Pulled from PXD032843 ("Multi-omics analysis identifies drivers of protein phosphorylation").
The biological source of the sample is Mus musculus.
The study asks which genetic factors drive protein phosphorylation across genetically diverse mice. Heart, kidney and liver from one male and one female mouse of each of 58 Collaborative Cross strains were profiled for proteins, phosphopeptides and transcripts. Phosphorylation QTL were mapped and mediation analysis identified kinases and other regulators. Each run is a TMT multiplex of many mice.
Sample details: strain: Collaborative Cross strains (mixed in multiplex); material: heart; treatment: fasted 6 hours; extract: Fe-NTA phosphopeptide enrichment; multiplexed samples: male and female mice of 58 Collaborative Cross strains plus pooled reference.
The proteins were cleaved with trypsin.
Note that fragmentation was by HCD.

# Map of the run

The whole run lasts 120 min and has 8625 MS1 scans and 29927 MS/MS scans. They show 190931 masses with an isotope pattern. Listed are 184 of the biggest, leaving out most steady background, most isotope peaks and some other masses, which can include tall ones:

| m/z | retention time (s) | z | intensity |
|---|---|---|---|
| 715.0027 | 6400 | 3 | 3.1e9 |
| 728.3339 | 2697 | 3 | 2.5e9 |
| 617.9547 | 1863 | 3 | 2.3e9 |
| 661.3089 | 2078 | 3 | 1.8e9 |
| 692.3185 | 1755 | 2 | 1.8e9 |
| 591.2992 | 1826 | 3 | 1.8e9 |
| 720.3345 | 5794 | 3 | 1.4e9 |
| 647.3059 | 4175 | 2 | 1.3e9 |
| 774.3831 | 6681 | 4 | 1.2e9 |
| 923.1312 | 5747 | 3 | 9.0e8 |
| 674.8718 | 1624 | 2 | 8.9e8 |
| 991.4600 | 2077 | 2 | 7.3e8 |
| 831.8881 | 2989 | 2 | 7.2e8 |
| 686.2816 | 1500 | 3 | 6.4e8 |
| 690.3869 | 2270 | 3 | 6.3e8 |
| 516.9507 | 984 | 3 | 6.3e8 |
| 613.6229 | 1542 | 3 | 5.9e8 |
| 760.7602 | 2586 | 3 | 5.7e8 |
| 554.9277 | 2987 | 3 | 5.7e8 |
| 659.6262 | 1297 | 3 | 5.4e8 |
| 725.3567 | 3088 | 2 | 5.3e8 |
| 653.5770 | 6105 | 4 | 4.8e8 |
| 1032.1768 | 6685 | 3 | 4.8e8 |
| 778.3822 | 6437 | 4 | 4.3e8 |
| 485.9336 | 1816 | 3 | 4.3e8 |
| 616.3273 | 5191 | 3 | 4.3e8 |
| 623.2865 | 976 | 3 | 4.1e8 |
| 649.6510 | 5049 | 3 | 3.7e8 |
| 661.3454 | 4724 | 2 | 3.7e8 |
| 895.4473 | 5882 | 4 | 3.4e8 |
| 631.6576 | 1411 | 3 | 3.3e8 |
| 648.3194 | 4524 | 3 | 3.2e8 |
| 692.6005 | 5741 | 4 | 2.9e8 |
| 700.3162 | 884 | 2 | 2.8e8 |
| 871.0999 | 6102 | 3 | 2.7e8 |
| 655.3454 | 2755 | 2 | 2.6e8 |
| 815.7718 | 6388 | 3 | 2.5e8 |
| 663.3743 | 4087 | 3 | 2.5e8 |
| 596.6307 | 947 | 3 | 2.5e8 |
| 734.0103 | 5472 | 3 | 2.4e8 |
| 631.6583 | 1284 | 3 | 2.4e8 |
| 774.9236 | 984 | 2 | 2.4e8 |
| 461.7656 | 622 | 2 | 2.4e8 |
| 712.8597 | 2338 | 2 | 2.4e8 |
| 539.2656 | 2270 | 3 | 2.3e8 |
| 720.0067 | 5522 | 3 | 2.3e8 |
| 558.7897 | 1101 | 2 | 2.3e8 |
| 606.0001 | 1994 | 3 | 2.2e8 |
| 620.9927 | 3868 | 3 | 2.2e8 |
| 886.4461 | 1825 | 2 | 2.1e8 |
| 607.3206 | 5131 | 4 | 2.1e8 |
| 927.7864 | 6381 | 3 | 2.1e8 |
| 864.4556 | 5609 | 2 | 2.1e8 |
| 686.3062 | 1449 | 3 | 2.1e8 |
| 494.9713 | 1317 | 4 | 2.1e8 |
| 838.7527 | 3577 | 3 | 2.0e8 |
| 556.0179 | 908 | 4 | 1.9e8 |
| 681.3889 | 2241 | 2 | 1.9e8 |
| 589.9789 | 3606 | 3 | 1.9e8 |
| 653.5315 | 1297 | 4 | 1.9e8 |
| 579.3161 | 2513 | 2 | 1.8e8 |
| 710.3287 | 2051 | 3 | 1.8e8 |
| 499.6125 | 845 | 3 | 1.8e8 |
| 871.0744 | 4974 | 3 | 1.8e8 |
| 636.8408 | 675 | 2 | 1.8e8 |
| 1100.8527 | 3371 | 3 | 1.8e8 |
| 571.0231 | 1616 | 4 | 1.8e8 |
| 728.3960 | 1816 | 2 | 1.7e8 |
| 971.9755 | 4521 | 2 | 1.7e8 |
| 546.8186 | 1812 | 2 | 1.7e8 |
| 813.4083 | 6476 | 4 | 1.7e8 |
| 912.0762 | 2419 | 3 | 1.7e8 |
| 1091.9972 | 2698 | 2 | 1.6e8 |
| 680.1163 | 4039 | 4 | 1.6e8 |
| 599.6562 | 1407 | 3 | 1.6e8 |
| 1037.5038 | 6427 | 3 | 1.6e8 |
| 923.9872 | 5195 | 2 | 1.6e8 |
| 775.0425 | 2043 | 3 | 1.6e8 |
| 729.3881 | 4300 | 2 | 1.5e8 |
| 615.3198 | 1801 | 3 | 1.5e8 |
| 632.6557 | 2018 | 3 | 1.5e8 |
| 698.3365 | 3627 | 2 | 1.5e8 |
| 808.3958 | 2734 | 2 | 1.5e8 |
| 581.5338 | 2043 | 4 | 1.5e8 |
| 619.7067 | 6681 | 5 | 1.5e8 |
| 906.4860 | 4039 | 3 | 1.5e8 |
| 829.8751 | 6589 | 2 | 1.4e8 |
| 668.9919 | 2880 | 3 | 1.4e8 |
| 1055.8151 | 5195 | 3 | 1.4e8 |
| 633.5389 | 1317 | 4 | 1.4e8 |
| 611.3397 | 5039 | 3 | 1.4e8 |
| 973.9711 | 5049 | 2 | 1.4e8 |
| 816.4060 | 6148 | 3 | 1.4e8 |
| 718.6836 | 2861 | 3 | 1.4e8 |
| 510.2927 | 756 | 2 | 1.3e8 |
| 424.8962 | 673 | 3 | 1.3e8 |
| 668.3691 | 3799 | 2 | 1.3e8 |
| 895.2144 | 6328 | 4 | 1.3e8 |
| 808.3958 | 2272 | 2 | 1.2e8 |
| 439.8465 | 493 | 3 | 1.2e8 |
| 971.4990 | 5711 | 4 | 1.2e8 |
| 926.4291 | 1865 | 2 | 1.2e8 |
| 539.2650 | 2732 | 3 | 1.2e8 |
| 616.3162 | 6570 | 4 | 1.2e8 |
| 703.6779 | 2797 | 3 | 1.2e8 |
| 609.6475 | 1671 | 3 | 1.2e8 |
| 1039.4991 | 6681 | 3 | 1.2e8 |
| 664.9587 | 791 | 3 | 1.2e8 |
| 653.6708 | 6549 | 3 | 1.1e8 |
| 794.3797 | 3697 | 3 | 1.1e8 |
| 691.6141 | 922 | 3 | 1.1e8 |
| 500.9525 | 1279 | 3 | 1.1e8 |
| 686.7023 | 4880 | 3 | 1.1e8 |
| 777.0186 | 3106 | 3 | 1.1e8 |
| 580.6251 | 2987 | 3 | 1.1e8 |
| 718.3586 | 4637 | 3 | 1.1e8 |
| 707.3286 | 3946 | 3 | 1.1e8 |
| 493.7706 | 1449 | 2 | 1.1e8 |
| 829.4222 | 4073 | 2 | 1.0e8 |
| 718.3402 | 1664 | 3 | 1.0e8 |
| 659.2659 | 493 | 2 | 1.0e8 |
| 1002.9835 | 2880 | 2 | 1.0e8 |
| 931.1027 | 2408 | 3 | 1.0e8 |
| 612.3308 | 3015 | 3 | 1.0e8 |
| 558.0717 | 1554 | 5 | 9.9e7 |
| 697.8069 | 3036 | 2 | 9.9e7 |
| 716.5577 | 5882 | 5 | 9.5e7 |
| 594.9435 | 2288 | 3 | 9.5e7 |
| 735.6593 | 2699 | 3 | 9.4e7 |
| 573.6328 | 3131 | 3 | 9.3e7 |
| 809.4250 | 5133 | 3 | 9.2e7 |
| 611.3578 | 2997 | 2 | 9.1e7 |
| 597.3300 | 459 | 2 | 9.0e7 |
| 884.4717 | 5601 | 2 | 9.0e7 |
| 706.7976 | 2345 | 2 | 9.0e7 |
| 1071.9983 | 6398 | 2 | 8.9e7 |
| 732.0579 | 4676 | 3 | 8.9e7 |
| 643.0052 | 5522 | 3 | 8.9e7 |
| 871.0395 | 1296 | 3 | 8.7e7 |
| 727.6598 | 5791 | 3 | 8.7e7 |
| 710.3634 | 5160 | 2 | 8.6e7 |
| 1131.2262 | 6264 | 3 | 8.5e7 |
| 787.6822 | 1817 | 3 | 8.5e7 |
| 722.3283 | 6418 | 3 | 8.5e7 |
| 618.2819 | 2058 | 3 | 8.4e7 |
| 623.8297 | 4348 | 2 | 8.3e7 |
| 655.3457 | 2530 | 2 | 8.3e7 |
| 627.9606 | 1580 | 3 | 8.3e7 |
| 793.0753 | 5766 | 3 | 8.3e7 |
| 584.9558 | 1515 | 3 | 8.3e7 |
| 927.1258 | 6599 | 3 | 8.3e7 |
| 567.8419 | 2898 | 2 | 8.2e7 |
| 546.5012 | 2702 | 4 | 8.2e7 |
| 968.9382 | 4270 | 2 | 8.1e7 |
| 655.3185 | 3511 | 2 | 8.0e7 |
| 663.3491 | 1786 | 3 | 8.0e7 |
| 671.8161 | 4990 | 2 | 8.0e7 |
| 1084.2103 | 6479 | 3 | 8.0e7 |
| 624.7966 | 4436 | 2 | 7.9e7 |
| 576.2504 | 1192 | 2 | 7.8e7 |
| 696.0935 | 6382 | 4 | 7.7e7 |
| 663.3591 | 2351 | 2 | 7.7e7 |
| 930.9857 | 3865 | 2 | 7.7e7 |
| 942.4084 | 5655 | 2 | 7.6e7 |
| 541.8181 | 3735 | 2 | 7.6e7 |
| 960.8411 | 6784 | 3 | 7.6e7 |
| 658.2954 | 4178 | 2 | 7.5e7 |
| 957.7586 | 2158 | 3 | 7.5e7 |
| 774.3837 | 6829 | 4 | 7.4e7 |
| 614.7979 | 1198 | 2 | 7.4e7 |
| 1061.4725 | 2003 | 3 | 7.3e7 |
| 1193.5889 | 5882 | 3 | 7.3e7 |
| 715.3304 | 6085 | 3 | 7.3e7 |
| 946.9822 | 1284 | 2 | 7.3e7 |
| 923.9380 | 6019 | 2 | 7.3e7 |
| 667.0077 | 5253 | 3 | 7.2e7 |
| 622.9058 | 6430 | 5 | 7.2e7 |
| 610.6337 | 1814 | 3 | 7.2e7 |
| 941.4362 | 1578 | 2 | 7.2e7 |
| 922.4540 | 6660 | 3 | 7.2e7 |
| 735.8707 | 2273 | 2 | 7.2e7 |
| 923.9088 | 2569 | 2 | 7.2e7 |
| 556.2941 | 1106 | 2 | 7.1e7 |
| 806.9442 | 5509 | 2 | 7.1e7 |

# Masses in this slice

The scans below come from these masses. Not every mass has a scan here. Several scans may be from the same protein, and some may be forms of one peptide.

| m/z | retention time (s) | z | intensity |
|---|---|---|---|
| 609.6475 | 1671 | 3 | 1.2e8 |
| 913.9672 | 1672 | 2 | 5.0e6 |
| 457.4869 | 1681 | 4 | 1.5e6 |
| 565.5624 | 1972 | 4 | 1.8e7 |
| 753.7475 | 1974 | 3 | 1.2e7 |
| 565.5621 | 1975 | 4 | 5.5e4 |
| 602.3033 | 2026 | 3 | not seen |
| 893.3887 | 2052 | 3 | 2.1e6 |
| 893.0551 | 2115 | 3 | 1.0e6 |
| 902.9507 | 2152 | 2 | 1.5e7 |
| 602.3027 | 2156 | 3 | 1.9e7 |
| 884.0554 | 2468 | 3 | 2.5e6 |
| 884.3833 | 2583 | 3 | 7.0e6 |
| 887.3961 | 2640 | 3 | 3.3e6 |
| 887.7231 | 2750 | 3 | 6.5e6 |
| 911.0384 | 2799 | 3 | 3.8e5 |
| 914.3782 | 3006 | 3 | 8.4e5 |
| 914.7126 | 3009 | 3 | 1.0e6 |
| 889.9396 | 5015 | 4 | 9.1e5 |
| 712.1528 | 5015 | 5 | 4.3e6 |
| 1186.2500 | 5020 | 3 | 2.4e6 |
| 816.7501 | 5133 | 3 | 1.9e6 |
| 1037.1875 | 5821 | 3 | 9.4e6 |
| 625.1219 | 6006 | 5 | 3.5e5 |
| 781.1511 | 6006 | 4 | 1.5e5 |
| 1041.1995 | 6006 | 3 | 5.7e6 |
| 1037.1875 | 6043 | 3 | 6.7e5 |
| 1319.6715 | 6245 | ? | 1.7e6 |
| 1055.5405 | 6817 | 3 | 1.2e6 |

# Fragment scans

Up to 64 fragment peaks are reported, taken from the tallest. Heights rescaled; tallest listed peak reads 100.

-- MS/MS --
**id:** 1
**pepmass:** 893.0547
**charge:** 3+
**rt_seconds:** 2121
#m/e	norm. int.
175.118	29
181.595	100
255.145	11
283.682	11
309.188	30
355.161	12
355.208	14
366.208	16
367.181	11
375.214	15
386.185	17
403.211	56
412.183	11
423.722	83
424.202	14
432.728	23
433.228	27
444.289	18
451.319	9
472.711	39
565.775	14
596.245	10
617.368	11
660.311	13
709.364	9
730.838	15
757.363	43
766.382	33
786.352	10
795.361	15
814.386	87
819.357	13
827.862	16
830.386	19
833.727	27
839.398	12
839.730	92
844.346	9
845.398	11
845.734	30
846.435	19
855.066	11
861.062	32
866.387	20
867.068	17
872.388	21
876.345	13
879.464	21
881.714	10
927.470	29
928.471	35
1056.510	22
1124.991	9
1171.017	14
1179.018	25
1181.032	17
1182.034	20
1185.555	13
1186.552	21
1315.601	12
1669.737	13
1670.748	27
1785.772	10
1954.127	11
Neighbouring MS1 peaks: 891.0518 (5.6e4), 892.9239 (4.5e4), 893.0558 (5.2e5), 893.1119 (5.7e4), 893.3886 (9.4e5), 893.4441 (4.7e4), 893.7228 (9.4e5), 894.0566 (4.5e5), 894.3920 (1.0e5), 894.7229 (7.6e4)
Interpretation: (+304.21)-RSSNN(+0.98)GGM(+15.99)S(+79.97)AEEEIGPGAEPMR (confidence 90%)
Peak labels:
175.118 y1
403.211 y3
660.311 y6
757.363 y7
814.386 y8
927.470 y9
1056.510 y10
1185.555 y11
375.214 b4^2
432.728 b5^2
386.185 y3-NH3
617.368 b3-H2O
309.188 b3-H2O^2
366.208 b4-H2O^2
846.435 b5-H2O
423.722 b5-H2O^2
355.161 internal-PGAE

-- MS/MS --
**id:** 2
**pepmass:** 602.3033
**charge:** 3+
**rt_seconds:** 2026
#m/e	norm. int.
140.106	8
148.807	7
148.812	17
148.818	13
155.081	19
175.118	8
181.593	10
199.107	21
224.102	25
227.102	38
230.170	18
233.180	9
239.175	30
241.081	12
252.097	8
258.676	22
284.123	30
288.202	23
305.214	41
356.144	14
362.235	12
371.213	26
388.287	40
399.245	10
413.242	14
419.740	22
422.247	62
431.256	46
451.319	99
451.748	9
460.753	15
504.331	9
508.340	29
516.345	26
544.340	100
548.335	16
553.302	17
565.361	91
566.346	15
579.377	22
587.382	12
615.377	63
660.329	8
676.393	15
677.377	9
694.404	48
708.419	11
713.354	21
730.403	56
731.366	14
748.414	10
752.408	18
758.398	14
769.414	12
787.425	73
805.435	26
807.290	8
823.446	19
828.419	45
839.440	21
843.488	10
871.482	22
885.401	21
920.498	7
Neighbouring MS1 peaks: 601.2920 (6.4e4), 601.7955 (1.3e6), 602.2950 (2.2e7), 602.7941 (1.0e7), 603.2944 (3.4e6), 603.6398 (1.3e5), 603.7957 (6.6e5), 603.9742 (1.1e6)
Interpretation: (+304.21)-GS(+79.97)LADGPEENK(+304.21) (confidence 99%)
Peak labels:
451.319 y1
565.361 y2
694.404 y3
823.446 y4
920.498 y5
460.753 y5^2
362.235 b1
713.354 b4
885.401 b6
548.335 y2-NH3
676.393 y3-H2O
677.377 y3-NH3
805.435 y4-H2O
451.748 y5-H2O^2
431.256 b2-H3PO4
544.340 b3-H3PO4
615.377 b4-H3PO4
730.403 b5-H3PO4
787.425 b6-H3PO4
155.081 internal-GP
199.107 internal-PE-CO
227.102 internal-PE
284.123 internal-GPE
356.144 internal-PEE
305.214 whole tag

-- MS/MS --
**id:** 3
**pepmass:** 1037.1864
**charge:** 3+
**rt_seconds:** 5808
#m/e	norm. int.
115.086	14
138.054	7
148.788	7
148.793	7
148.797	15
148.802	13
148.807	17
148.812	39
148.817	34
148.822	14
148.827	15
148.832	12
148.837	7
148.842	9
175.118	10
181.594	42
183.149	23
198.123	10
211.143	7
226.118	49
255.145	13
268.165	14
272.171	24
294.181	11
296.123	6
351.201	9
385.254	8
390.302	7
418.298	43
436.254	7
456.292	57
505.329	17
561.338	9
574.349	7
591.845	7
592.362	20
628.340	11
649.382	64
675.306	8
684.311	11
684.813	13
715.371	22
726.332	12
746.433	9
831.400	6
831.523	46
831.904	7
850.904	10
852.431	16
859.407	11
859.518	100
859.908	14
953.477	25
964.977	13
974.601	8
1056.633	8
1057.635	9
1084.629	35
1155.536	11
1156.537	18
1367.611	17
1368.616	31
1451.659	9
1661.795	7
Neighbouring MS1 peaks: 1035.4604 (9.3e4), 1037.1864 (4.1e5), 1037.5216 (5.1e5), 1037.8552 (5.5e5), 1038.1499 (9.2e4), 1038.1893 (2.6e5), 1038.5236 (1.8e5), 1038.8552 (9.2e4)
Interpretation: (+304.21)-LSSGPLPQPLGPLT(+79.97)PDSDTHSGDALPR (confidence 99%)
Peak labels:
175.118 y1
272.171 y2
385.254 y3
456.292 y4
628.340 y6
715.371 y7
852.431 y8
953.477 y9
1155.536 y11
1367.611 y13
684.311 y13^2
418.298 b1
505.329 b2
592.362 b3
649.382 b4
746.433 b5
859.518 b6
1084.629 b8
255.145 y2-NH3
675.306 y13-H2O^2
859.407 y17-H3PO4^2
574.349 b3-H2O
390.302 a1
831.523 a6
1056.633 a8
183.149 internal-PL-CO
198.123 internal-PQ-CO
211.143 internal-PL
226.118 internal-PQ
268.165 internal-GPL
436.254 internal-PLPQ
684.813 y13^2 13C
859.908 y17-H3PO4^2 13C
1057.635 a8 13C

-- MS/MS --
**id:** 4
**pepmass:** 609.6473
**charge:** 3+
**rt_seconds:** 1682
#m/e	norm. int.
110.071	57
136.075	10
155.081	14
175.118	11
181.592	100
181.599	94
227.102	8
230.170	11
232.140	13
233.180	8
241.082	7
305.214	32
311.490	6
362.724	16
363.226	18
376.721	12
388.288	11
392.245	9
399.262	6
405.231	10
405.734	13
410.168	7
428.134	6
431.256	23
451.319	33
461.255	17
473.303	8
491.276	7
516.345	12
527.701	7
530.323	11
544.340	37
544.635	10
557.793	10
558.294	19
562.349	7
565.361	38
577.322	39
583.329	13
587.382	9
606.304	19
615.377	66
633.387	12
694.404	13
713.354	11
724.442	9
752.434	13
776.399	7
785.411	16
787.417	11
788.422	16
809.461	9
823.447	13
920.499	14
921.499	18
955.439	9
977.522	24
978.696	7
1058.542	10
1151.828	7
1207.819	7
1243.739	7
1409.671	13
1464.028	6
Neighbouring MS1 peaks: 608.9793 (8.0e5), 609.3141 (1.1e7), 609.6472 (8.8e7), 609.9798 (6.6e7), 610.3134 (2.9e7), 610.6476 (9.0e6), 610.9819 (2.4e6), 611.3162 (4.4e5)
Interpretation: (+304.21)-GS(+79.97)LAHGPEENK(+304.21) (confidence 99%)
Peak labels:
451.319 y1
565.361 y2
694.404 y3
823.447 y4
920.499 y5
977.522 y6
557.793 y7^2
713.354 b4
431.256 b2-H3PO4
544.340 b3-H3PO4
615.377 b4-H3PO4
752.434 b5-H3PO4
376.721 b5-H3PO4^2
809.461 b6-H3PO4
405.231 b6-H3PO4^2
110.071 imm H
305.214 whole tag

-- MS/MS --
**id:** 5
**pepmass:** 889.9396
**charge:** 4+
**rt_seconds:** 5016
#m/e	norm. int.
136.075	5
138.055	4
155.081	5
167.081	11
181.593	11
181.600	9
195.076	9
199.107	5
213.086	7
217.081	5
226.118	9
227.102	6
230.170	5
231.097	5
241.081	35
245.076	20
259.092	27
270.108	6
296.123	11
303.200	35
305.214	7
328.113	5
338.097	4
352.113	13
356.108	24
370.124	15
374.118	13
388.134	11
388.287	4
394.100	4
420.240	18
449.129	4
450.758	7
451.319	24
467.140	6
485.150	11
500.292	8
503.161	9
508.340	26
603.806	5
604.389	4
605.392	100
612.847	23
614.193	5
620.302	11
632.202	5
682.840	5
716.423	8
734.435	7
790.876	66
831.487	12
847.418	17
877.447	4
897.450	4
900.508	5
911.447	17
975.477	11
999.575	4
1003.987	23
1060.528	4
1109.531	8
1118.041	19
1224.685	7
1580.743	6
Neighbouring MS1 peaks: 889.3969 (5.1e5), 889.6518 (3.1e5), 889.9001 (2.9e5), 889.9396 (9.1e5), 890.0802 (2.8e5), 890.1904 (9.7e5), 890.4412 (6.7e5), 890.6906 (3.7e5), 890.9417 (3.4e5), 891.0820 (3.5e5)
Interpretation: (+304.21)-DWRDETVGTTDLQQGIDPGAVS(+79.97)PEPGK(+304.21) (confidence 99%)
Peak labels:
451.319 y1
508.340 y2
605.392 y3
303.200 y3^2
734.435 y4
831.487 y5
420.240 b1
877.447 b4
603.806 b7^2
682.840 b9^2
1580.743 b11
790.876 b11^2
847.418 b12^2
911.447 b13^2
975.477 b14^2
1003.987 b15^2
1060.528 b16^2
1118.041 b17^2
716.423 y4-H2O
900.508 y6-H3PO4
450.758 y6-H3PO4^2
999.575 y7-H3PO4
500.292 y7-H3PO4^2
1224.685 y10-H3PO4
612.847 y10-H3PO4^2
1109.531 b17-NH3^2
155.081 internal-PG
199.107 internal-PE-CO
213.086 internal-DP
217.081 internal-TD
226.118 internal-PGA
227.102 internal-PE
231.097 internal-ET
245.076 internal-DE
270.108 internal-DPG
394.100 internal-S(+79.97)PE
305.214 whole tag

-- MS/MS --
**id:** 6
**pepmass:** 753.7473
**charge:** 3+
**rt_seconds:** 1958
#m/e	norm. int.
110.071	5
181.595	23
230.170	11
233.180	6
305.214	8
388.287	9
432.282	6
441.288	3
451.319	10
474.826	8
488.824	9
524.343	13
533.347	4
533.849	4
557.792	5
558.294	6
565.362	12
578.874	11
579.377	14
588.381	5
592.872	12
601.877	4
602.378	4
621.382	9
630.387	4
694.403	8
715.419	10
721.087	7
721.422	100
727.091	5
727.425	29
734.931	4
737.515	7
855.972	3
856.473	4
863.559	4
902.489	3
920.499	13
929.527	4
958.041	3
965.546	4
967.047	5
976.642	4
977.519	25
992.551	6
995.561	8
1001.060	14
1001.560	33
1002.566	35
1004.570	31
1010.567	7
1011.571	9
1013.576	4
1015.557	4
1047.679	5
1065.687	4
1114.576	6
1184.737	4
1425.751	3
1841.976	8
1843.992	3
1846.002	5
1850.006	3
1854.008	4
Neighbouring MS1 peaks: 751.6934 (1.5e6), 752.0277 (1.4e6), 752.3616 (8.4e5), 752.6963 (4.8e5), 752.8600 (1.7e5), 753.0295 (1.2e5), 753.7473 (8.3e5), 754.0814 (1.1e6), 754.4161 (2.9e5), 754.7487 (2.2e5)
Against scan 4, this peptide measures about 432.30 Da heavier. The peaks in common include that scan's y1, y2, y3, y5, y6 and y7^2.
Interpretation: (+304.21)-K(+304.21)GS(+79.97)LAHGPEENK(+304.21) (confidence 99%)
Peak labels:
451.319 y1
565.362 y2
694.403 y3
920.499 y5
977.519 y6
1114.576 y7
557.792 y7^2
737.515 b1
902.489 y5-H2O
863.559 b3-H3PO4
432.282 b3-H3PO4^2
976.642 b4-H3PO4
488.824 b4-H3PO4^2
1047.679 b5-H3PO4
524.343 b5-H3PO4^2
1184.737 b6-H3PO4
592.872 b6-H3PO4^2
621.382 b7-H3PO4^2
855.972 b11-H3PO4^2
721.087 prec-H3PO4^3
110.071 imm H
305.214 whole tag
558.294 y7^2 13C
856.473 b11-H3PO4^2 13C

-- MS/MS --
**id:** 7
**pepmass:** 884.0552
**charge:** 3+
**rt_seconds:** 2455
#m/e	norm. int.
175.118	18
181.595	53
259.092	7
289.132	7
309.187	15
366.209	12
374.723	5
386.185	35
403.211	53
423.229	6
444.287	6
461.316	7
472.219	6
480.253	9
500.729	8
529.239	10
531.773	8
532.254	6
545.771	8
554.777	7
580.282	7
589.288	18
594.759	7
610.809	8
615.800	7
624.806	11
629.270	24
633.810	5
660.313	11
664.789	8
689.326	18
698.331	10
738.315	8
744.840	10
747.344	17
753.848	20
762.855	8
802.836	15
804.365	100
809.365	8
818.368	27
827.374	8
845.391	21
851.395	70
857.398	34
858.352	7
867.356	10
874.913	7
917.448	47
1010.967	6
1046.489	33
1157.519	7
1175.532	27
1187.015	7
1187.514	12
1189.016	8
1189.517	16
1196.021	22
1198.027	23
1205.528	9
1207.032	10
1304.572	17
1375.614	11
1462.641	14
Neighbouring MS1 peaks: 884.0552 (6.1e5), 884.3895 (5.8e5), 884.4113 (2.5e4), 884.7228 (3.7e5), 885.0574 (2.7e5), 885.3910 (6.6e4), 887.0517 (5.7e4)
Interpretation: (+304.21)-RSS(+79.97)NNGGMSAEEEIGSGAEPMR (confidence 65%); alternatively (+304.21)-RS(+79.97)SNNGGMSAEEEIGSGAEPMR (confidence 35%)
Too few site-determining ions to place the modification firmly.
Peak labels under the best match:
175.118 y1
403.211 y3
532.254 y4
660.313 y6
747.344 y7
804.365 y8
917.448 y9
1046.489 y10
1175.532 y11
1304.572 y12
1375.614 y13
1462.641 y14
461.316 b1
472.219 b5^2
500.729 b6^2
529.239 b7^2
594.759 b8^2
738.315 b11^2
802.836 b12^2
867.356 b13^2
289.132 y2-NH3
386.185 y3-NH3
1157.519 y11-H2O
309.187 b3-H3PO4^2
366.209 b4-H3PO4^2
423.229 b5-H3PO4^2
480.253 b7-H3PO4^2
545.771 b8-H3PO4^2
589.288 b9-H3PO4^2
629.270 b9-H2O^2
624.806 b10-H3PO4^2
664.789 b10-H2O^2
689.326 b11-H3PO4^2
753.848 b12-H3PO4^2
818.368 b13-H3PO4^2
858.352 b13-H2O^2
874.913 b14-H3PO4^2
1010.967 b18-H3PO4^2
851.395 prec-H3PO4^3
259.092 internal-EE

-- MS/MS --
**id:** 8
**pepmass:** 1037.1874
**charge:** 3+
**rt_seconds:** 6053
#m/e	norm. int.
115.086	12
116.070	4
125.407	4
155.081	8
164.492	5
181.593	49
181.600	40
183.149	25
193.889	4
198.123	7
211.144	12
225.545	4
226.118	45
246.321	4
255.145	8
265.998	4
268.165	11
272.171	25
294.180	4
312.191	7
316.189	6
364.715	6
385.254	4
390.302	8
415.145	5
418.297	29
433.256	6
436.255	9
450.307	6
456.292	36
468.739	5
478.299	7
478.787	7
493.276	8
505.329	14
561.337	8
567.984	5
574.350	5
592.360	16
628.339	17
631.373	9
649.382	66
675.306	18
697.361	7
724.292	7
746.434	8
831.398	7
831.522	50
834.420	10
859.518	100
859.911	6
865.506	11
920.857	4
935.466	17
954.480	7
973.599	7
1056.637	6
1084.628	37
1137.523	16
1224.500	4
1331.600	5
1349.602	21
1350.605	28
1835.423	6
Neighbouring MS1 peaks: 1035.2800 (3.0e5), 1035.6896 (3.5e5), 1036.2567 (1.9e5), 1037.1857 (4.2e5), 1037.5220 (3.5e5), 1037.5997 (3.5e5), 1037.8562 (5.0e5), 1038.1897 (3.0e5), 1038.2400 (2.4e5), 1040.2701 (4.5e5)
Same precursor as scan 3, but 4 min later. A modification may sit on another residue here, which would move the fragments between the two sites. Shared peaks include that scan's b4, b5, b6, b8, y2, y3, y4 and y6.
Interpretation: (+304.21)-LSSGPLPQPLGPLTPDSDTHS(+79.97)GDALPR (confidence 98%)
Peak labels:
272.171 y2
385.254 y3
456.292 y4
628.339 y6
724.292 y13^2
418.297 b1
505.329 b2
592.360 b3
649.382 b4
746.434 b5
859.518 b6
1084.628 b8
255.145 y2-NH3
697.361 y7-H3PO4
834.420 y8-H3PO4
935.466 y9-H3PO4
1137.523 y11-H3PO4
1349.602 y13-H3PO4
675.306 y13-H3PO4^2
574.350 b3-H2O
631.373 b4-H2O
390.302 a1
831.522 a6
1056.637 a8
155.081 internal-GP
183.149 internal-PL-CO
198.123 internal-PQ-CO
211.144 internal-PL
226.118 internal-PQ
268.165 internal-GPL
294.180 internal-PLT-H2O
312.191 internal-PLT
415.145 internal-PDSD
436.255 internal-PLPQ
478.299 internal-PLGPL
493.276 internal-PQPLG
1350.605 y13-H3PO4 13C

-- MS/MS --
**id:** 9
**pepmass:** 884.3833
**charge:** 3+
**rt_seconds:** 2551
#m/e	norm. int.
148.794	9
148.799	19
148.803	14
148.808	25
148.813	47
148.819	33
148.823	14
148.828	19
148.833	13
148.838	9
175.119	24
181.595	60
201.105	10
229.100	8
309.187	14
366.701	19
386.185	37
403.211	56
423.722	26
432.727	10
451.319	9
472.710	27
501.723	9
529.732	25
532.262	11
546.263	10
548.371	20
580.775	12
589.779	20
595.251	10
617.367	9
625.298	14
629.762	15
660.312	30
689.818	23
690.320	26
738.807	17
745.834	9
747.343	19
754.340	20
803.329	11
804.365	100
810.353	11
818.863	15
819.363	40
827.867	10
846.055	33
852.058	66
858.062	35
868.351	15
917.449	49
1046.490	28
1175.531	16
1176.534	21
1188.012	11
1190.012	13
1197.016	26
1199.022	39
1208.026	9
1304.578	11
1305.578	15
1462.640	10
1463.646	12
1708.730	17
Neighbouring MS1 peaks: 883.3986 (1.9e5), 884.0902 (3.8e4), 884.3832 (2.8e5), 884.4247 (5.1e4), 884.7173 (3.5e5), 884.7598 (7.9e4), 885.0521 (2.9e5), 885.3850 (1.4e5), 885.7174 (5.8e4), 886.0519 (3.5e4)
Interpretation: (+304.21)-RS(+79.97)SNN(+0.98)GGMSAEEEIGSGAEPMR (confidence 55%); alternatively (+304.21)-RS(+79.97)SN(+0.98)NGGMSAEEEIGSGAEPMR (confidence 35%)
Peak labels under the best match:
175.119 y1
403.211 y3
660.312 y6
747.343 y7
804.365 y8
917.449 y9
1046.490 y10
1175.531 y11
1304.578 y12
1462.640 y14
472.710 b5^2
529.732 b7^2
595.251 b8^2
738.807 b11^2
803.329 b12^2
386.185 y3-NH3
617.367 b3-H3PO4
309.187 b3-H3PO4^2
423.722 b5-H3PO4^2
546.263 b8-H3PO4^2
589.779 b9-H3PO4^2
629.762 b9-H2O^2
625.298 b10-H3PO4^2
689.818 b11-H3PO4^2
754.340 b12-H3PO4^2
818.863 b13-H3PO4^2
201.105 internal-PM-CO
229.100 internal-PM
690.320 b11-H3PO4^2 13C
1176.534 y11 13C
1305.578 y12 13C
1463.646 y14 13C

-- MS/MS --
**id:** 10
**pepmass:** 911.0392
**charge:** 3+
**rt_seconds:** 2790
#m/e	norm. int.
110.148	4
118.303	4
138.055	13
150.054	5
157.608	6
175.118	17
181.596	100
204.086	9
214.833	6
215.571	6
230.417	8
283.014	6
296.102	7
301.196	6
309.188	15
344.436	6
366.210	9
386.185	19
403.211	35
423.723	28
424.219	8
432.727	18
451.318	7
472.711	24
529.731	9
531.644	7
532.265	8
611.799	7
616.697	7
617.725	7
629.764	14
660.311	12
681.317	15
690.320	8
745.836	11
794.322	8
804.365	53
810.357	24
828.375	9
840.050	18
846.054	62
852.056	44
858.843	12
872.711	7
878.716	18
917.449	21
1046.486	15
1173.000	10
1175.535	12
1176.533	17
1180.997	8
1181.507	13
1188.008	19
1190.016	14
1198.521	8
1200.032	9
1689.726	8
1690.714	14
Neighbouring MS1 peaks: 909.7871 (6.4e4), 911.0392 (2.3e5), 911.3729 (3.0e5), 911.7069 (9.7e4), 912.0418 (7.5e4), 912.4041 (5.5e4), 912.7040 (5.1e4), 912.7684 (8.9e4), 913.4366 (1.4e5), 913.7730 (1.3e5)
Interpretation: (+304.21)-RS(+79.97)S(+79.97)NN(+0.98)GGMSAEEEIGSGAEPMR (confidence 75%); alternatively (+304.21)-RS(+79.97)S(+79.97)N(+0.98)NGGMSAEEEIGSGAEPMR (confidence 15%)
Peak labels under the best match:
175.118 y1
403.211 y3
660.311 y6
804.365 y8
917.449 y9
1046.486 y10
1175.535 y11
386.185 y3-NH3
1689.726 y17-H2O
1690.714 y17-NH3
629.764 b9-H3PO4^2
794.322 b12-H3PO4^2
858.843 b13-H3PO4^2
1176.533 y11 13C

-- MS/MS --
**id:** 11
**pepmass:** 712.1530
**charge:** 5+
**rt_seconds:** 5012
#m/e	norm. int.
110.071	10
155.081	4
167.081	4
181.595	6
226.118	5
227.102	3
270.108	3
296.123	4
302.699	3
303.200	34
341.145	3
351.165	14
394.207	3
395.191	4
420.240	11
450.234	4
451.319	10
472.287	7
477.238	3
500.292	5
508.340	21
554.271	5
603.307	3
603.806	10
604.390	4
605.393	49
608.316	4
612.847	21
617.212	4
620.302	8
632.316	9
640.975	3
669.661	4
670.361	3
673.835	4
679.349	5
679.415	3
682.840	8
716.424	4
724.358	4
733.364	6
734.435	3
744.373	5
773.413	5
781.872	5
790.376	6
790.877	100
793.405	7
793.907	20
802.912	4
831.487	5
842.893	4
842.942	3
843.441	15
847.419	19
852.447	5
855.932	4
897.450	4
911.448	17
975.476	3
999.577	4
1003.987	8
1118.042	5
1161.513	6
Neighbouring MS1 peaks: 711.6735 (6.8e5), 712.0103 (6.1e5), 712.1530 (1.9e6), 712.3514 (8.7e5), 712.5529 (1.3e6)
The same neutral mass as scan 5, at another charge and at about the same time. Recurring here: that scan's b15^2, b17^2, y1, y2, y3, y3^2, y4 and y5.
Interpretation: (+304.21)-DWRDETVGTTDLQQGIDPGAVS(+79.97)PEPGK(+304.21) (confidence 99%)
Peak labels:
451.319 y1
508.340 y2
605.393 y3
303.200 y3^2
734.435 y4
831.487 y5
420.240 b1
554.271 b6^2
603.806 b7^2
632.316 b8^2
682.840 b9^2
733.364 b10^2
790.877 b11^2
847.419 b12^2
911.448 b13^2
975.476 b14^2
1003.987 b15^2
1118.042 b17^2
716.424 y4-H2O
999.577 y7-H3PO4
500.292 y7-H3PO4^2
612.847 y10-H3PO4^2
670.361 y11-H3PO4^2
673.835 b9-H2O^2
724.358 b10-H2O^2
781.872 b11-H2O^2
155.081 internal-PG
226.118 internal-PGA
227.102 internal-PE
270.108 internal-DPG
341.145 internal-DPGA

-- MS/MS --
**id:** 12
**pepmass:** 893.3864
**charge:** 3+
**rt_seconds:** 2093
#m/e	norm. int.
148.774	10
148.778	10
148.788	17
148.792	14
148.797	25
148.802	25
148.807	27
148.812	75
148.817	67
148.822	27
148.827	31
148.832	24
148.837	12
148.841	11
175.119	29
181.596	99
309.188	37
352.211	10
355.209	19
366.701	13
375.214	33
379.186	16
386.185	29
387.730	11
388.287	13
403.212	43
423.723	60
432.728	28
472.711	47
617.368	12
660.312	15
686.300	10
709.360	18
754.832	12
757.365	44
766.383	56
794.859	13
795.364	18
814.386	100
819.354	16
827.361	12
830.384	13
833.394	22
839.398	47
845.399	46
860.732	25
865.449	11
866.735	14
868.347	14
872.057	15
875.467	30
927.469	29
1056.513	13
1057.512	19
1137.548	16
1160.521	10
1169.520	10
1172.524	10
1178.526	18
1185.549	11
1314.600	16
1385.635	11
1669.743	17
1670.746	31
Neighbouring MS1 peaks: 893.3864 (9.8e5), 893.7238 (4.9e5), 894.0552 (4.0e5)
Interpretation: (+304.21)-RS(+79.97)SNN(+0.98)GGM(+15.99)SAEEEIGPGAEPMR at M+1 (confidence 55%); alternatively (+304.21)-RS(+79.97)SN(+0.98)NGGM(+15.99)SAEEEIGPGAEPMR at M+1 (confidence 35%)
Peak labels under the best match:
175.119 y1
403.212 y3
660.312 y6
757.365 y7
379.186 y7^2
814.386 y8
927.469 y9
1056.513 y10
1185.549 y11
1314.600 y12
1385.635 y13
472.711 b5^2
386.185 y3-NH3
1669.743 y17-CH4SO
617.368 b3-H3PO4
309.188 b3-H3PO4^2
423.723 b5-H3PO4^2
1057.512 y10 13C
1670.746 y17-CH4SO 13C

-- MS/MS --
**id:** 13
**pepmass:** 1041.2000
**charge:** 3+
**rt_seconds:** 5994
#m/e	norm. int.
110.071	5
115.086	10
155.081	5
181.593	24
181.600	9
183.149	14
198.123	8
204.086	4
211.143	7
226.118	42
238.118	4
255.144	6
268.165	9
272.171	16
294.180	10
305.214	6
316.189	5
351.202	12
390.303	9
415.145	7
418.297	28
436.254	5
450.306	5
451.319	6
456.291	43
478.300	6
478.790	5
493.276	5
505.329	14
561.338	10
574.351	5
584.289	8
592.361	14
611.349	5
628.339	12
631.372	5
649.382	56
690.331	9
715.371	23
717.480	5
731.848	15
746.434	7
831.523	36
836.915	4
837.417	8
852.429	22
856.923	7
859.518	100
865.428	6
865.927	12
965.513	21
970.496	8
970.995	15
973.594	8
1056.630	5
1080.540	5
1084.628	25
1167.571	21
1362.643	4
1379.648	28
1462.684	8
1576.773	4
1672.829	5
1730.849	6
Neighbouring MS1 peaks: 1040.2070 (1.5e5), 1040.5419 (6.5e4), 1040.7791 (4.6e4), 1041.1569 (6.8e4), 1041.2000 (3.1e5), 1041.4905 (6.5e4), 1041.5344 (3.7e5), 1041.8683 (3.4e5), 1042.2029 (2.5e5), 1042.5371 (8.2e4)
Interpretation: (+304.21)-LSSGPLPQPLGPLT(+79.97)PDSDIHSGDALPR (confidence 99%)
Peak labels:
272.171 y2
456.291 y4
628.339 y6
715.371 y7
852.429 y8
965.513 y9
1080.540 y10
1167.571 y11
584.289 y11^2
1379.648 y13
690.331 y13^2
418.297 b1
505.329 b2
592.361 b3
649.382 b4
746.434 b5
859.518 b6
1084.628 b8
255.144 y2-NH3
1462.684 y14-H3PO4
731.848 y14-H3PO4^2
1672.829 y16-H3PO4
836.915 y16-H3PO4^2
865.428 y17-H3PO4^2
970.496 y19-H3PO4^2
574.351 b3-H2O
631.372 b4-H2O
390.303 a1
831.523 a6
1056.630 a8
155.081 internal-GP
183.149 internal-PL-CO
198.123 internal-PQ-CO
211.143 internal-PL
226.118 internal-PQ
268.165 internal-GPL
415.145 internal-PDSD
436.254 internal-PLPQ
478.300 internal-PLGPL
493.276 internal-PQPLG
110.071 imm H
305.214 whole tag
865.927 y17-H3PO4^2 13C
970.995 y19-H3PO4^2 13C

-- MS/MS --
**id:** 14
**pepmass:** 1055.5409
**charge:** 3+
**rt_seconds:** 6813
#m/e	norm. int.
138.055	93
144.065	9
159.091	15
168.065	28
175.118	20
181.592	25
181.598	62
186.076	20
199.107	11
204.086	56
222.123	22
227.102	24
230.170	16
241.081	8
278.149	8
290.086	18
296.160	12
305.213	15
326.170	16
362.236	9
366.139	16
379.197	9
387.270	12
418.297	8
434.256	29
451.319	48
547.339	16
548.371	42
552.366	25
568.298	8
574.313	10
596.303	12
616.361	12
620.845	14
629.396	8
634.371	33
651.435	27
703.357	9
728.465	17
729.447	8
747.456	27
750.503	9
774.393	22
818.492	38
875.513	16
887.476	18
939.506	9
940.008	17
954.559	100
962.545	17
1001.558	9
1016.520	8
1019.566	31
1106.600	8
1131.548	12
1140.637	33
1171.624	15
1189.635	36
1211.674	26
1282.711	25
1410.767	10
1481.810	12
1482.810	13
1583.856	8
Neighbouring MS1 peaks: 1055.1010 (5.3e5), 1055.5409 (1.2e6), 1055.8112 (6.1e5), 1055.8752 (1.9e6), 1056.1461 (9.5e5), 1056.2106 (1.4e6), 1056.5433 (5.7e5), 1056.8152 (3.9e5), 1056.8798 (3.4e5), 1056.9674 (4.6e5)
Interpretation: (+304.21)-ELSLAGSGST(+79.97)PPTTAQAAWPEVLELVR (confidence 95%)
Peak labels:
175.118 y1
387.270 y3
629.396 y5
728.465 y6
954.559 y8
1140.637 y9
1211.674 y10
1282.711 y11
1410.767 y12
1481.810 y13
939.506 y17^2
434.256 b1
547.339 b2
634.371 b3
747.456 b4
818.492 b5
875.513 b6
962.545 b7
1019.566 b8
1106.600 b9
616.361 b3-H2O
729.447 b4-H2O
1001.558 b8-H2O
1189.635 b10-H3PO4
199.107 internal-PT
227.102 internal-PE
278.149 internal-PPT-H2O
296.160 internal-PPT
326.170 internal-PEV
568.298 internal-PEVLE
596.303 internal-PPTTAQ
159.091 imm W
305.213 whole tag
940.008 y17^2 13C
1482.810 y13 13C

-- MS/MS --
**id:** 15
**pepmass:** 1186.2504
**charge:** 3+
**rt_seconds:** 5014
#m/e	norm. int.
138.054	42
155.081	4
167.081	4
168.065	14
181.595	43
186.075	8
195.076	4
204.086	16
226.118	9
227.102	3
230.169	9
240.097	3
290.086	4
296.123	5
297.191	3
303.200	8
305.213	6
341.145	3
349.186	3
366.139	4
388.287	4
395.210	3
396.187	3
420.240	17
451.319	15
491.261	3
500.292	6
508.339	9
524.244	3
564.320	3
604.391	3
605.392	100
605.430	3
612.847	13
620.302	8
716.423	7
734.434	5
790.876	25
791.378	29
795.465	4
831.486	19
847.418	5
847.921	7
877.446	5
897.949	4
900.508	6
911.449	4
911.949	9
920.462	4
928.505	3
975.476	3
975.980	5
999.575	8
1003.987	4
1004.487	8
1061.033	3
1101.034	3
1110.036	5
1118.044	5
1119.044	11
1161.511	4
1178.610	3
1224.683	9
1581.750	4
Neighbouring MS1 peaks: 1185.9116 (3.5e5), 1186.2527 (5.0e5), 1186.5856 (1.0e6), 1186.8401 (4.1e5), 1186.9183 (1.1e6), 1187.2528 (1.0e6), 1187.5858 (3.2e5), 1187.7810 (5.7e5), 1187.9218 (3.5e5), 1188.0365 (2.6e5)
Same neutral mass as scan 5, in a different charge state and at about the same time. Shared peaks include scan 5's b15^2, b17^2, y1, y2, y3, y3^2, y4 and y5.
Interpretation: (+304.21)-DWRDETVGTTDLQQGIDPGAVS(+79.97)PEPGK(+304.21) (confidence 99%)
Peak labels:
451.319 y1
508.339 y2
605.392 y3
303.200 y3^2
734.434 y4
831.486 y5
420.240 b1
877.446 b4
790.876 b11^2
847.418 b12^2
911.449 b13^2
975.476 b14^2
1003.987 b15^2
1118.044 b17^2
716.423 y4-H2O
900.508 y6-H3PO4
999.575 y7-H3PO4
500.292 y7-H3PO4^2
564.320 y9-H3PO4^2
1224.683 y10-H3PO4
612.847 y10-H3PO4^2
155.081 internal-PG
226.118 internal-PGA
227.102 internal-PE
341.145 internal-DPGA
305.213 whole tag
791.378 b11^2 13C
847.921 b12^2 13C
911.949 b13^2 13C
975.980 b14^2 13C
1004.487 b15^2 13C

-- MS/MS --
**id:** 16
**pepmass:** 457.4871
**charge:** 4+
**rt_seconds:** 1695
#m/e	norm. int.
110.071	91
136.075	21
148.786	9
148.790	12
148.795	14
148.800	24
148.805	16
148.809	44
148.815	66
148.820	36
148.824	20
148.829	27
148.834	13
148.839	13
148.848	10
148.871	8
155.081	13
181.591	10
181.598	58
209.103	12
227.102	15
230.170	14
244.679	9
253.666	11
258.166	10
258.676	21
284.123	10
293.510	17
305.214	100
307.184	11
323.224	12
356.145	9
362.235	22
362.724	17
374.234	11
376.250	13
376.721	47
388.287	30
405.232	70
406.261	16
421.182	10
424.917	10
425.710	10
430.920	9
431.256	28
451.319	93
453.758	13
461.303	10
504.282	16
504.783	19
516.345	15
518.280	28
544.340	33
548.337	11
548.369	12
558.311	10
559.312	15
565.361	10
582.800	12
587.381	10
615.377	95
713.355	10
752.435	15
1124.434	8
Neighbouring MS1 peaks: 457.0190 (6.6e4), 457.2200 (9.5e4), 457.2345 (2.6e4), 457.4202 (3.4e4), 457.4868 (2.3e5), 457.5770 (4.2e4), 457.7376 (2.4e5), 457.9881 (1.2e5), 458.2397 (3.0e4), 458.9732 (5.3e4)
Same neutral mass as scan 4, at another charge and at about the same time. Shared peaks include that scan's b4, y1 and y2.
Interpretation: (+304.21)-GS(+79.97)LAHGPEENK(+304.21) (confidence 99%)
Peak labels:
451.319 y1
565.361 y2
362.235 b1
713.355 b4
425.710 b5^2
548.337 y2-NH3
431.256 b2-H3PO4
544.340 b3-H3PO4
615.377 b4-H3PO4
752.435 b5-H3PO4
376.721 b5-H3PO4^2
405.232 b6-H3PO4^2
453.758 b7-H3PO4^2
518.280 b8-H3PO4^2
582.800 b9-H3PO4^2
284.123 internal-GPE
356.145 internal-PEE
421.182 internal-HGPE
110.071 imm H
305.214 whole tag

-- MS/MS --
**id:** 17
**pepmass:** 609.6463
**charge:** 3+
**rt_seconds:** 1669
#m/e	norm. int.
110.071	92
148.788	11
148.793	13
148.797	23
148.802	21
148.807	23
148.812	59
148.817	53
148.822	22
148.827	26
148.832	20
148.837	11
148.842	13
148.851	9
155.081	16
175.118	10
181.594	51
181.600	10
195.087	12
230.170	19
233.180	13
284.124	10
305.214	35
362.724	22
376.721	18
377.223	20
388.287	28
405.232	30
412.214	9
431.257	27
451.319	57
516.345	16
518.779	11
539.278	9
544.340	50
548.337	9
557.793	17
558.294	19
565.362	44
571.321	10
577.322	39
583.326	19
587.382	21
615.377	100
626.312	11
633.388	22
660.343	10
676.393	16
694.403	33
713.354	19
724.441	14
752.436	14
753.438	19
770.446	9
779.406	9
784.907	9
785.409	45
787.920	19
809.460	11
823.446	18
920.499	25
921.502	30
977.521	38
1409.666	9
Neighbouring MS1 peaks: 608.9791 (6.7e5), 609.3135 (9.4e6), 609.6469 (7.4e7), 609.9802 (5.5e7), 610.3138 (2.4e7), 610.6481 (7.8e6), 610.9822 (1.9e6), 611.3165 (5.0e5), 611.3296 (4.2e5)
The same neutral mass as scan 16, at another charge and at about the same time. The peaks in common include scan 16's b4, y1 and y2.
Interpretation: (+304.21)-GS(+79.97)LAHGPEENK(+304.21) (confidence 99%)
Peak labels:
451.319 y1
565.362 y2
694.403 y3
823.446 y4
920.499 y5
977.521 y6
557.793 y7^2
713.354 b4
548.337 y2-NH3
676.393 y3-H2O
431.257 b2-H3PO4
544.340 b3-H3PO4
615.377 b4-H3PO4
752.436 b5-H3PO4
376.721 b5-H3PO4^2
809.460 b6-H3PO4
405.232 b6-H3PO4^2
155.081 internal-GP
195.087 internal-HG
284.124 internal-GPE
110.071 imm H
305.214 whole tag
558.294 y7^2 13C

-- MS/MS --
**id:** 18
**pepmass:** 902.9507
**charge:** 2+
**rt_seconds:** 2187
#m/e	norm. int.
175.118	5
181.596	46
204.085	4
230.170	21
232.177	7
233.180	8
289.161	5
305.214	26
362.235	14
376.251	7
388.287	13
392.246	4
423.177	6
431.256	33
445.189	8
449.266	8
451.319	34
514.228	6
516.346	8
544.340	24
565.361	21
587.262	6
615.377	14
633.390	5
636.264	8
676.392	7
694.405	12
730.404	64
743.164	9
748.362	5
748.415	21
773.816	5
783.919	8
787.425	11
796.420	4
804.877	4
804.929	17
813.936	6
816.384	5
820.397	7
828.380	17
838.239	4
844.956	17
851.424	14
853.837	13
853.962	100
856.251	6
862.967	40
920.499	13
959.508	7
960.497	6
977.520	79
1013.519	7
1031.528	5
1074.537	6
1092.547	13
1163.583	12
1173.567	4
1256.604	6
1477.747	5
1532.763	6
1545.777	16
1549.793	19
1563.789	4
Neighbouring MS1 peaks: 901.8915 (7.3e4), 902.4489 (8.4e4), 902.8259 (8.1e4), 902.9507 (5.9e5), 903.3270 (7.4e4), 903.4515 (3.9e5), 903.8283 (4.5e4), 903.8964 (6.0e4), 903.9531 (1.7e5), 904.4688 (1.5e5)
The same neutral mass as scan 2, at another charge, but 3 min later. Recurring here: that scan's b1, y1, y2, y3 and y5.
Interpretation: (+304.21)-GS(+79.97)LADGPEENK(+304.21) (confidence 99%)
Peak labels:
451.319 y1
565.361 y2
694.405 y3
920.499 y5
977.520 y6
1092.547 y7
1163.583 y8
362.235 b1
828.380 b5
676.392 y3-H2O
959.508 y6-H2O
960.497 y6-NH3
1074.537 y7-H2O
431.256 b2-H3PO4
544.340 b3-H3PO4
615.377 b4-H3PO4
730.404 b5-H3PO4
787.425 b6-H3PO4
1013.519 b8-H3PO4
1256.604 b10-H3PO4
853.962 prec-H3PO4^2
305.214 whole tag

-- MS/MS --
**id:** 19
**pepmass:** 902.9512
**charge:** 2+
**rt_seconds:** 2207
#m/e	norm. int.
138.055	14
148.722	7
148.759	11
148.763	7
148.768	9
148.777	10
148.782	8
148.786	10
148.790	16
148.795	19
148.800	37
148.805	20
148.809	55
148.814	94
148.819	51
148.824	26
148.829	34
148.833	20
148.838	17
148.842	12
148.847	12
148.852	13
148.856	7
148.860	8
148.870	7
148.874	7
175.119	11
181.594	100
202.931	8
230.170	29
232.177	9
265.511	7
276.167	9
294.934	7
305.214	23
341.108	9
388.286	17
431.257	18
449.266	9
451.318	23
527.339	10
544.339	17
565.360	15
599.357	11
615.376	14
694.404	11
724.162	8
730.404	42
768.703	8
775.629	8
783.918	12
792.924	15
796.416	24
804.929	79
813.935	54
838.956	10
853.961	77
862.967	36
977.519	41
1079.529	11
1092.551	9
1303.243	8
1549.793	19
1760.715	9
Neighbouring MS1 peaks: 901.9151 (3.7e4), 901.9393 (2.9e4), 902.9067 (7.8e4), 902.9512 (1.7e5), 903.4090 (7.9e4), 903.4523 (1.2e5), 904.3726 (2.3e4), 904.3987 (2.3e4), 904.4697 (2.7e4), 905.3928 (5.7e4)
The same neutral mass as scan 2, at another charge, but 3 min later. The peaks in common include scan 2's y1, y2 and y3.
Interpretation: (+304.21)-GS(+79.97)LADGPEENK(+304.21) (confidence 99%)
Peak labels:
451.318 y1
565.360 y2
694.404 y3
977.519 y6
1092.551 y7
431.257 b2-H3PO4
544.339 b3-H3PO4
615.376 b4-H3PO4
730.404 b5-H3PO4
853.961 prec-H3PO4^2
305.214 whole tag

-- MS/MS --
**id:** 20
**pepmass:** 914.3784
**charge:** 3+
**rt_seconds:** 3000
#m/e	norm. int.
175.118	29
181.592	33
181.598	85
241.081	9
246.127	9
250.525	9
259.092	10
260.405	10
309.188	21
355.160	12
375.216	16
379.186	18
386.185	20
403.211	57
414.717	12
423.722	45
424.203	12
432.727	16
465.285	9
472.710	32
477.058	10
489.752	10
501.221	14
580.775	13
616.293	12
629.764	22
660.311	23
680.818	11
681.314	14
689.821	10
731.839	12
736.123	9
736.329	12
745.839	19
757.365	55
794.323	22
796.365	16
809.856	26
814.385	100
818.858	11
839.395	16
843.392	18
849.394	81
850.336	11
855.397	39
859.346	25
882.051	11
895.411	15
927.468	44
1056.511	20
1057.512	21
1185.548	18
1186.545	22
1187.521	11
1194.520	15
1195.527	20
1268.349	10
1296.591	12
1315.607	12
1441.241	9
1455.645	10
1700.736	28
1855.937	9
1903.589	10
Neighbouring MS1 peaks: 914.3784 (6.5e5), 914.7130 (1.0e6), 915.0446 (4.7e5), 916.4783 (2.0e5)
Compared with scan 1, this peptide measures about 63.97 Da heavier. Recurring here: scan 1's y1, y3, y6, y7, y8, y9, y10 and y11.
Interpretation: (+304.21)-RS(+79.97)S(+79.97)NN(+0.98)GGMSAEEEIGPGAEPMR (confidence 75%); alternatively (+304.21)-RS(+79.97)S(+79.97)N(+0.98)NGGMSAEEEIGPGAEPMR (confidence 15%)
Peak labels under the best match:
175.118 y1
403.211 y3
660.311 y6
757.365 y7
379.186 y7^2
814.385 y8
927.468 y9
1056.511 y10
1185.548 y11
386.185 y3-NH3
1296.591 y12-H2O
1455.645 y14-NH3
629.764 b9-H3PO4^2
794.323 b12-H3PO4^2
355.160 internal-PGAE
1057.512 y10 13C
1186.545 y11 13C

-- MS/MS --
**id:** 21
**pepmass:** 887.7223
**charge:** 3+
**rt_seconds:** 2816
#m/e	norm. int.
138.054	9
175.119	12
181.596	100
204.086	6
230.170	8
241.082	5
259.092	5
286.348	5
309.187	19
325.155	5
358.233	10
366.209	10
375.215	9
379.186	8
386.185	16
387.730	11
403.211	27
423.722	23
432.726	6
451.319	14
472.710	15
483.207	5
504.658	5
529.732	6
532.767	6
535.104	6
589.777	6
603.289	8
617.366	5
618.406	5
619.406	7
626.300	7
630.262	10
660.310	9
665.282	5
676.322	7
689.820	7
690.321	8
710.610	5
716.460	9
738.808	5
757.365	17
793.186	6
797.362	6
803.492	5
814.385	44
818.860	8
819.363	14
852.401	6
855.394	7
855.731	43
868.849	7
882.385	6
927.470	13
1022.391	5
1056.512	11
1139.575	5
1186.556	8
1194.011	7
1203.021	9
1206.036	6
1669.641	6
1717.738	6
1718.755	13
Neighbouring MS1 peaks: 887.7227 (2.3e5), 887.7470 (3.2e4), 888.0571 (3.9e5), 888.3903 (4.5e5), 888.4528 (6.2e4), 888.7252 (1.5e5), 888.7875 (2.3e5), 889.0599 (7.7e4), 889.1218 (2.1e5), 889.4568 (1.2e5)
Compared with scan 1, this peptide measures about 16.00 Da lighter. The peaks in common include that scan's y1, y3, y6, y7, y8, y9 and y10.
Interpretation: (+304.21)-RS(+79.97)SNN(+0.98)GGMSAEEEIGPGAEPMR (confidence 90%)
Peak labels:
175.119 y1
403.211 y3
603.289 y5
660.310 y6
757.365 y7
379.186 y7^2
814.385 y8
927.470 y9
1056.512 y10
1717.738 y17
472.710 b5^2
529.732 b7^2
738.808 b11^2
386.185 y3-NH3
797.362 y8-NH3
617.366 b3-H3PO4
309.187 b3-H3PO4^2
366.209 b4-H3PO4^2
423.722 b5-H3PO4^2
589.777 b9-H3PO4^2
665.282 b10-H2O^2
689.820 b11-H3PO4^2
818.860 b13-H3PO4^2
241.082 internal-EE-H2O
259.092 internal-EE
690.321 b11-H3PO4^2 13C
819.363 b13-H3PO4^2 13C
1718.755 y17 13C

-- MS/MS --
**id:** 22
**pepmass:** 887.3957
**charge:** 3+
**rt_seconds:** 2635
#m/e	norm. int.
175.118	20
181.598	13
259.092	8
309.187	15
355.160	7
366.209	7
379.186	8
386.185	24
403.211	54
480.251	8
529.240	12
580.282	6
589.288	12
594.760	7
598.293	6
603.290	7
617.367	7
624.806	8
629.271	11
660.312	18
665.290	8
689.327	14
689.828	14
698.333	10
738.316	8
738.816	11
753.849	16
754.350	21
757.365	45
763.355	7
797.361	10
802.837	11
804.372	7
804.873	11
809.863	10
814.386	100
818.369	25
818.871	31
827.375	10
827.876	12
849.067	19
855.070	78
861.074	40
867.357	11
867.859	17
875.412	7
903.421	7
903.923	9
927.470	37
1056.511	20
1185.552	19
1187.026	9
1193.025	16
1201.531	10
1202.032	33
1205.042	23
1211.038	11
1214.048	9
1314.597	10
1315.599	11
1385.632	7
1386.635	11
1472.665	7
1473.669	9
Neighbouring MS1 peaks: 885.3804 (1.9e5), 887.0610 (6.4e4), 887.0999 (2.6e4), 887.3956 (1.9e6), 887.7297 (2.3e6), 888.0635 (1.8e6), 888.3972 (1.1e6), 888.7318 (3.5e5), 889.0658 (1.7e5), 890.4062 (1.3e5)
Relative to scan 21, this peptide measures about 0.98 Da lighter. The peaks in common include scan 21's y3, y5, y6, y7, y7^2, y8, y9 and y10. Moved by the same mass, divided by the ion's charge: scan 21's b7^2 to 529.240, b11^2 to 738.316.
Interpretation: (+304.21)-RSS(+79.97)NNGGMSAEEEIGPGAEPMR (confidence 60%); alternatively (+304.21)-RS(+79.97)SNNGGMSAEEEIGPGAEPMR (confidence 35%)
Too few site-determining ions to place the modification firmly.
Peak labels under the best match:
175.118 y1
403.211 y3
603.290 y5
660.312 y6
757.365 y7
379.186 y7^2
814.386 y8
927.470 y9
1056.511 y10
1185.552 y11
1314.597 y12
1385.632 y13
1472.665 y14
529.240 b7^2
594.760 b8^2
738.316 b11^2
802.837 b12^2
867.357 b13^2
386.185 y3-NH3
797.361 y8-NH3
617.367 b3-H3PO4
309.187 b3-H3PO4^2
366.209 b4-H3PO4^2
480.251 b7-H3PO4^2
589.288 b9-H3PO4^2
629.271 b9-H2O^2
624.806 b10-H3PO4^2
689.327 b11-H3PO4^2
753.849 b12-H3PO4^2
818.369 b13-H3PO4^2
903.421 b15-H3PO4^2
259.092 internal-EE
355.160 internal-PGAE
689.828 b11-H3PO4^2 13C
738.816 b11^2 13C
754.350 b12-H3PO4^2 13C
818.871 b13-H3PO4^2 13C
867.859 b13^2 13C
903.923 b15-H3PO4^2 13C
1315.599 y12 13C
1386.635 y13 13C
1473.669 y14 13C

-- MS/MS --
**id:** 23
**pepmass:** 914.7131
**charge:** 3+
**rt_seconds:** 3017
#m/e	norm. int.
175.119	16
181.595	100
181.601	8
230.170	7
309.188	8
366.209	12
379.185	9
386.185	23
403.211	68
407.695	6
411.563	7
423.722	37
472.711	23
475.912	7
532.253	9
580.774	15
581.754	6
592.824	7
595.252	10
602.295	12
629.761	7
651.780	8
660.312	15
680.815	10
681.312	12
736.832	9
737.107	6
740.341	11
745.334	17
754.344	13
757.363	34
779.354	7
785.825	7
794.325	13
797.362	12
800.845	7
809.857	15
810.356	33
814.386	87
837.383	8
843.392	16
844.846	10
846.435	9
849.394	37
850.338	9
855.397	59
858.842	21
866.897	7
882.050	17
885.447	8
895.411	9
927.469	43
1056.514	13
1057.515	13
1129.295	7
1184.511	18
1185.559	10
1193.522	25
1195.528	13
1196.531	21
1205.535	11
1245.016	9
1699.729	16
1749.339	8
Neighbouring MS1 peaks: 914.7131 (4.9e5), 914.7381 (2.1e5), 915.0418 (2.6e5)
Interpretation: (+304.21)-RS(+79.97)S(+79.97)NN(+0.98)GGMSAEEEIGPGAEPMR at M+1 (confidence 75%); alternatively (+304.21)-RS(+79.97)S(+79.97)N(+0.98)NGGMSAEEEIGPGAEPMR at M+1 (confidence 15%)
Peak labels under the best match:
175.119 y1
403.211 y3
532.253 y4
660.312 y6
757.363 y7
379.185 y7^2
814.386 y8
407.695 y8^2
927.469 y9
1056.514 y10
1185.559 y11
736.832 y14^2
386.185 y3-NH3
740.341 y7-NH3
797.362 y8-NH3
1699.729 y17-H2O
629.761 b9-H3PO4^2
794.325 b12-H3PO4^2
858.842 b13-H3PO4^2
1057.515 y10 13C

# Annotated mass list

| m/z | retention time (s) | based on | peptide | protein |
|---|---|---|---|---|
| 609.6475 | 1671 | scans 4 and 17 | (+304.21)-GS(+79.97)LAHGPEENK(+304.21) | a variant or close relative of Mylk3 |
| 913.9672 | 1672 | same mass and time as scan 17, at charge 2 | (+304.21)-GS(+79.97)LAHGPEENK(+304.21) | a variant or close relative of Mylk3 |
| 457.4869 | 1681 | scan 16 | (+304.21)-GS(+79.97)LAHGPEENK(+304.21) | a variant or close relative of Mylk3 |
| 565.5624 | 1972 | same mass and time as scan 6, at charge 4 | (+304.21)-K(+304.21)GS(+79.97)LAHGPEENK(+304.21) | a variant or close relative of Mylk3 |
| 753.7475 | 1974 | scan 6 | (+304.21)-K(+304.21)GS(+79.97)LAHGPEENK(+304.21) | a variant or close relative of Mylk3 |
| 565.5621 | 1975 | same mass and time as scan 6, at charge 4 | (+304.21)-K(+304.21)GS(+79.97)LAHGPEENK(+304.21) | a variant or close relative of Mylk3 |
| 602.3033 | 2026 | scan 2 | (+304.21)-GS(+79.97)LADGPEENK(+304.21) | Mylk3 |
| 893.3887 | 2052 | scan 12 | (+304.21)-RS(+79.97)SNN(+0.98)GGM(+15.99)SAEEEIGPGAEPMR at M+1 (uncertain) | a variant or close relative of Mylk3 |
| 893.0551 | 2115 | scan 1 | (+304.21)-RSSNN(+0.98)GGM(+15.99)S(+79.97)AEEEIGPGAEPMR | a variant or close relative of Mylk3 |
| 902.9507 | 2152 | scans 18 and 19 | (+304.21)-GS(+79.97)LADGPEENK(+304.21) | Mylk3 |
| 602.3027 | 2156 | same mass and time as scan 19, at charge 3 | (+304.21)-GS(+79.97)LADGPEENK(+304.21) | Mylk3 |
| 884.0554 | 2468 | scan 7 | (+304.21)-RSS(+79.97)NNGGMSAEEEIGSGAEPMR (site uncertain) | Mylk3 |
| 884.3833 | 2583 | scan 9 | (+304.21)-RS(+79.97)SNN(+0.98)GGMSAEEEIGSGAEPMR (uncertain) | Mylk3 |
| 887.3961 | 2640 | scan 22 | (+304.21)-RSS(+79.97)NNGGMSAEEEIGPGAEPMR (site uncertain) | a variant or close relative of Mylk3 |
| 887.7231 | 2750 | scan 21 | (+304.21)-RS(+79.97)SNN(+0.98)GGMSAEEEIGPGAEPMR | a variant or close relative of Mylk3 |
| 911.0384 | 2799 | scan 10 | (+304.21)-RS(+79.97)S(+79.97)NN(+0.98)GGMSAEEEIGSGAEPMR (uncertain) | Mylk3 |
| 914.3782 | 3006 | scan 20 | (+304.21)-RS(+79.97)S(+79.97)NN(+0.98)GGMSAEEEIGPGAEPMR (uncertain) | a variant or close relative of Mylk3 |
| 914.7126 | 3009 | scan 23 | (+304.21)-RS(+79.97)S(+79.97)NN(+0.98)GGMSAEEEIGPGAEPMR at M+1 (uncertain) | a variant or close relative of Mylk3 |
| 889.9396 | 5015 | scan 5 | (+304.21)-DWRDETVGTTDLQQGIDPGAVS(+79.97)PEPGK(+304.21) | Mylk3 |
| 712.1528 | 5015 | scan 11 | (+304.21)-DWRDETVGTTDLQQGIDPGAVS(+79.97)PEPGK(+304.21) | Mylk3 |
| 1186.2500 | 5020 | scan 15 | (+304.21)-DWRDETVGTTDLQQGIDPGAVS(+79.97)PEPGK(+304.21) | Mylk3 |
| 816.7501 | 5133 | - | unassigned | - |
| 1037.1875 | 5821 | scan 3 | (+304.21)-LSSGPLPQPLGPLT(+79.97)PDSDTHSGDALPR | a variant or close relative of Mylk3 |
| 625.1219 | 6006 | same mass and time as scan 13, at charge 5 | (+304.21)-LSSGPLPQPLGPLT(+79.97)PDSDIHSGDALPR | Mylk3 |
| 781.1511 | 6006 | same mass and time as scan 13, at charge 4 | (+304.21)-LSSGPLPQPLGPLT(+79.97)PDSDIHSGDALPR | Mylk3 |
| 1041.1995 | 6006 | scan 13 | (+304.21)-LSSGPLPQPLGPLT(+79.97)PDSDIHSGDALPR | Mylk3 |
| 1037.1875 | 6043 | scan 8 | (+304.21)-LSSGPLPQPLGPLTPDSDTHS(+79.97)GDALPR | a variant or close relative of Mylk3 |
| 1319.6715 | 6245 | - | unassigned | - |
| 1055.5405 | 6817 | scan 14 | (+304.21)-ELSLAGSGST(+79.97)PPTTAQAAWPEVLELVR | Mylk3 |

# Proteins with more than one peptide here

- Scans 1, 2, 3, 4, 5, 6, 7, 8, 9, 10, 11, 12, 13, 14, 15, 16, 17, 18, 19, 20, 21, 22 and 23: 9 peptides of Myosin light chain kinase 3 (Mylk3, Q3UIZ8) or of its close relatives.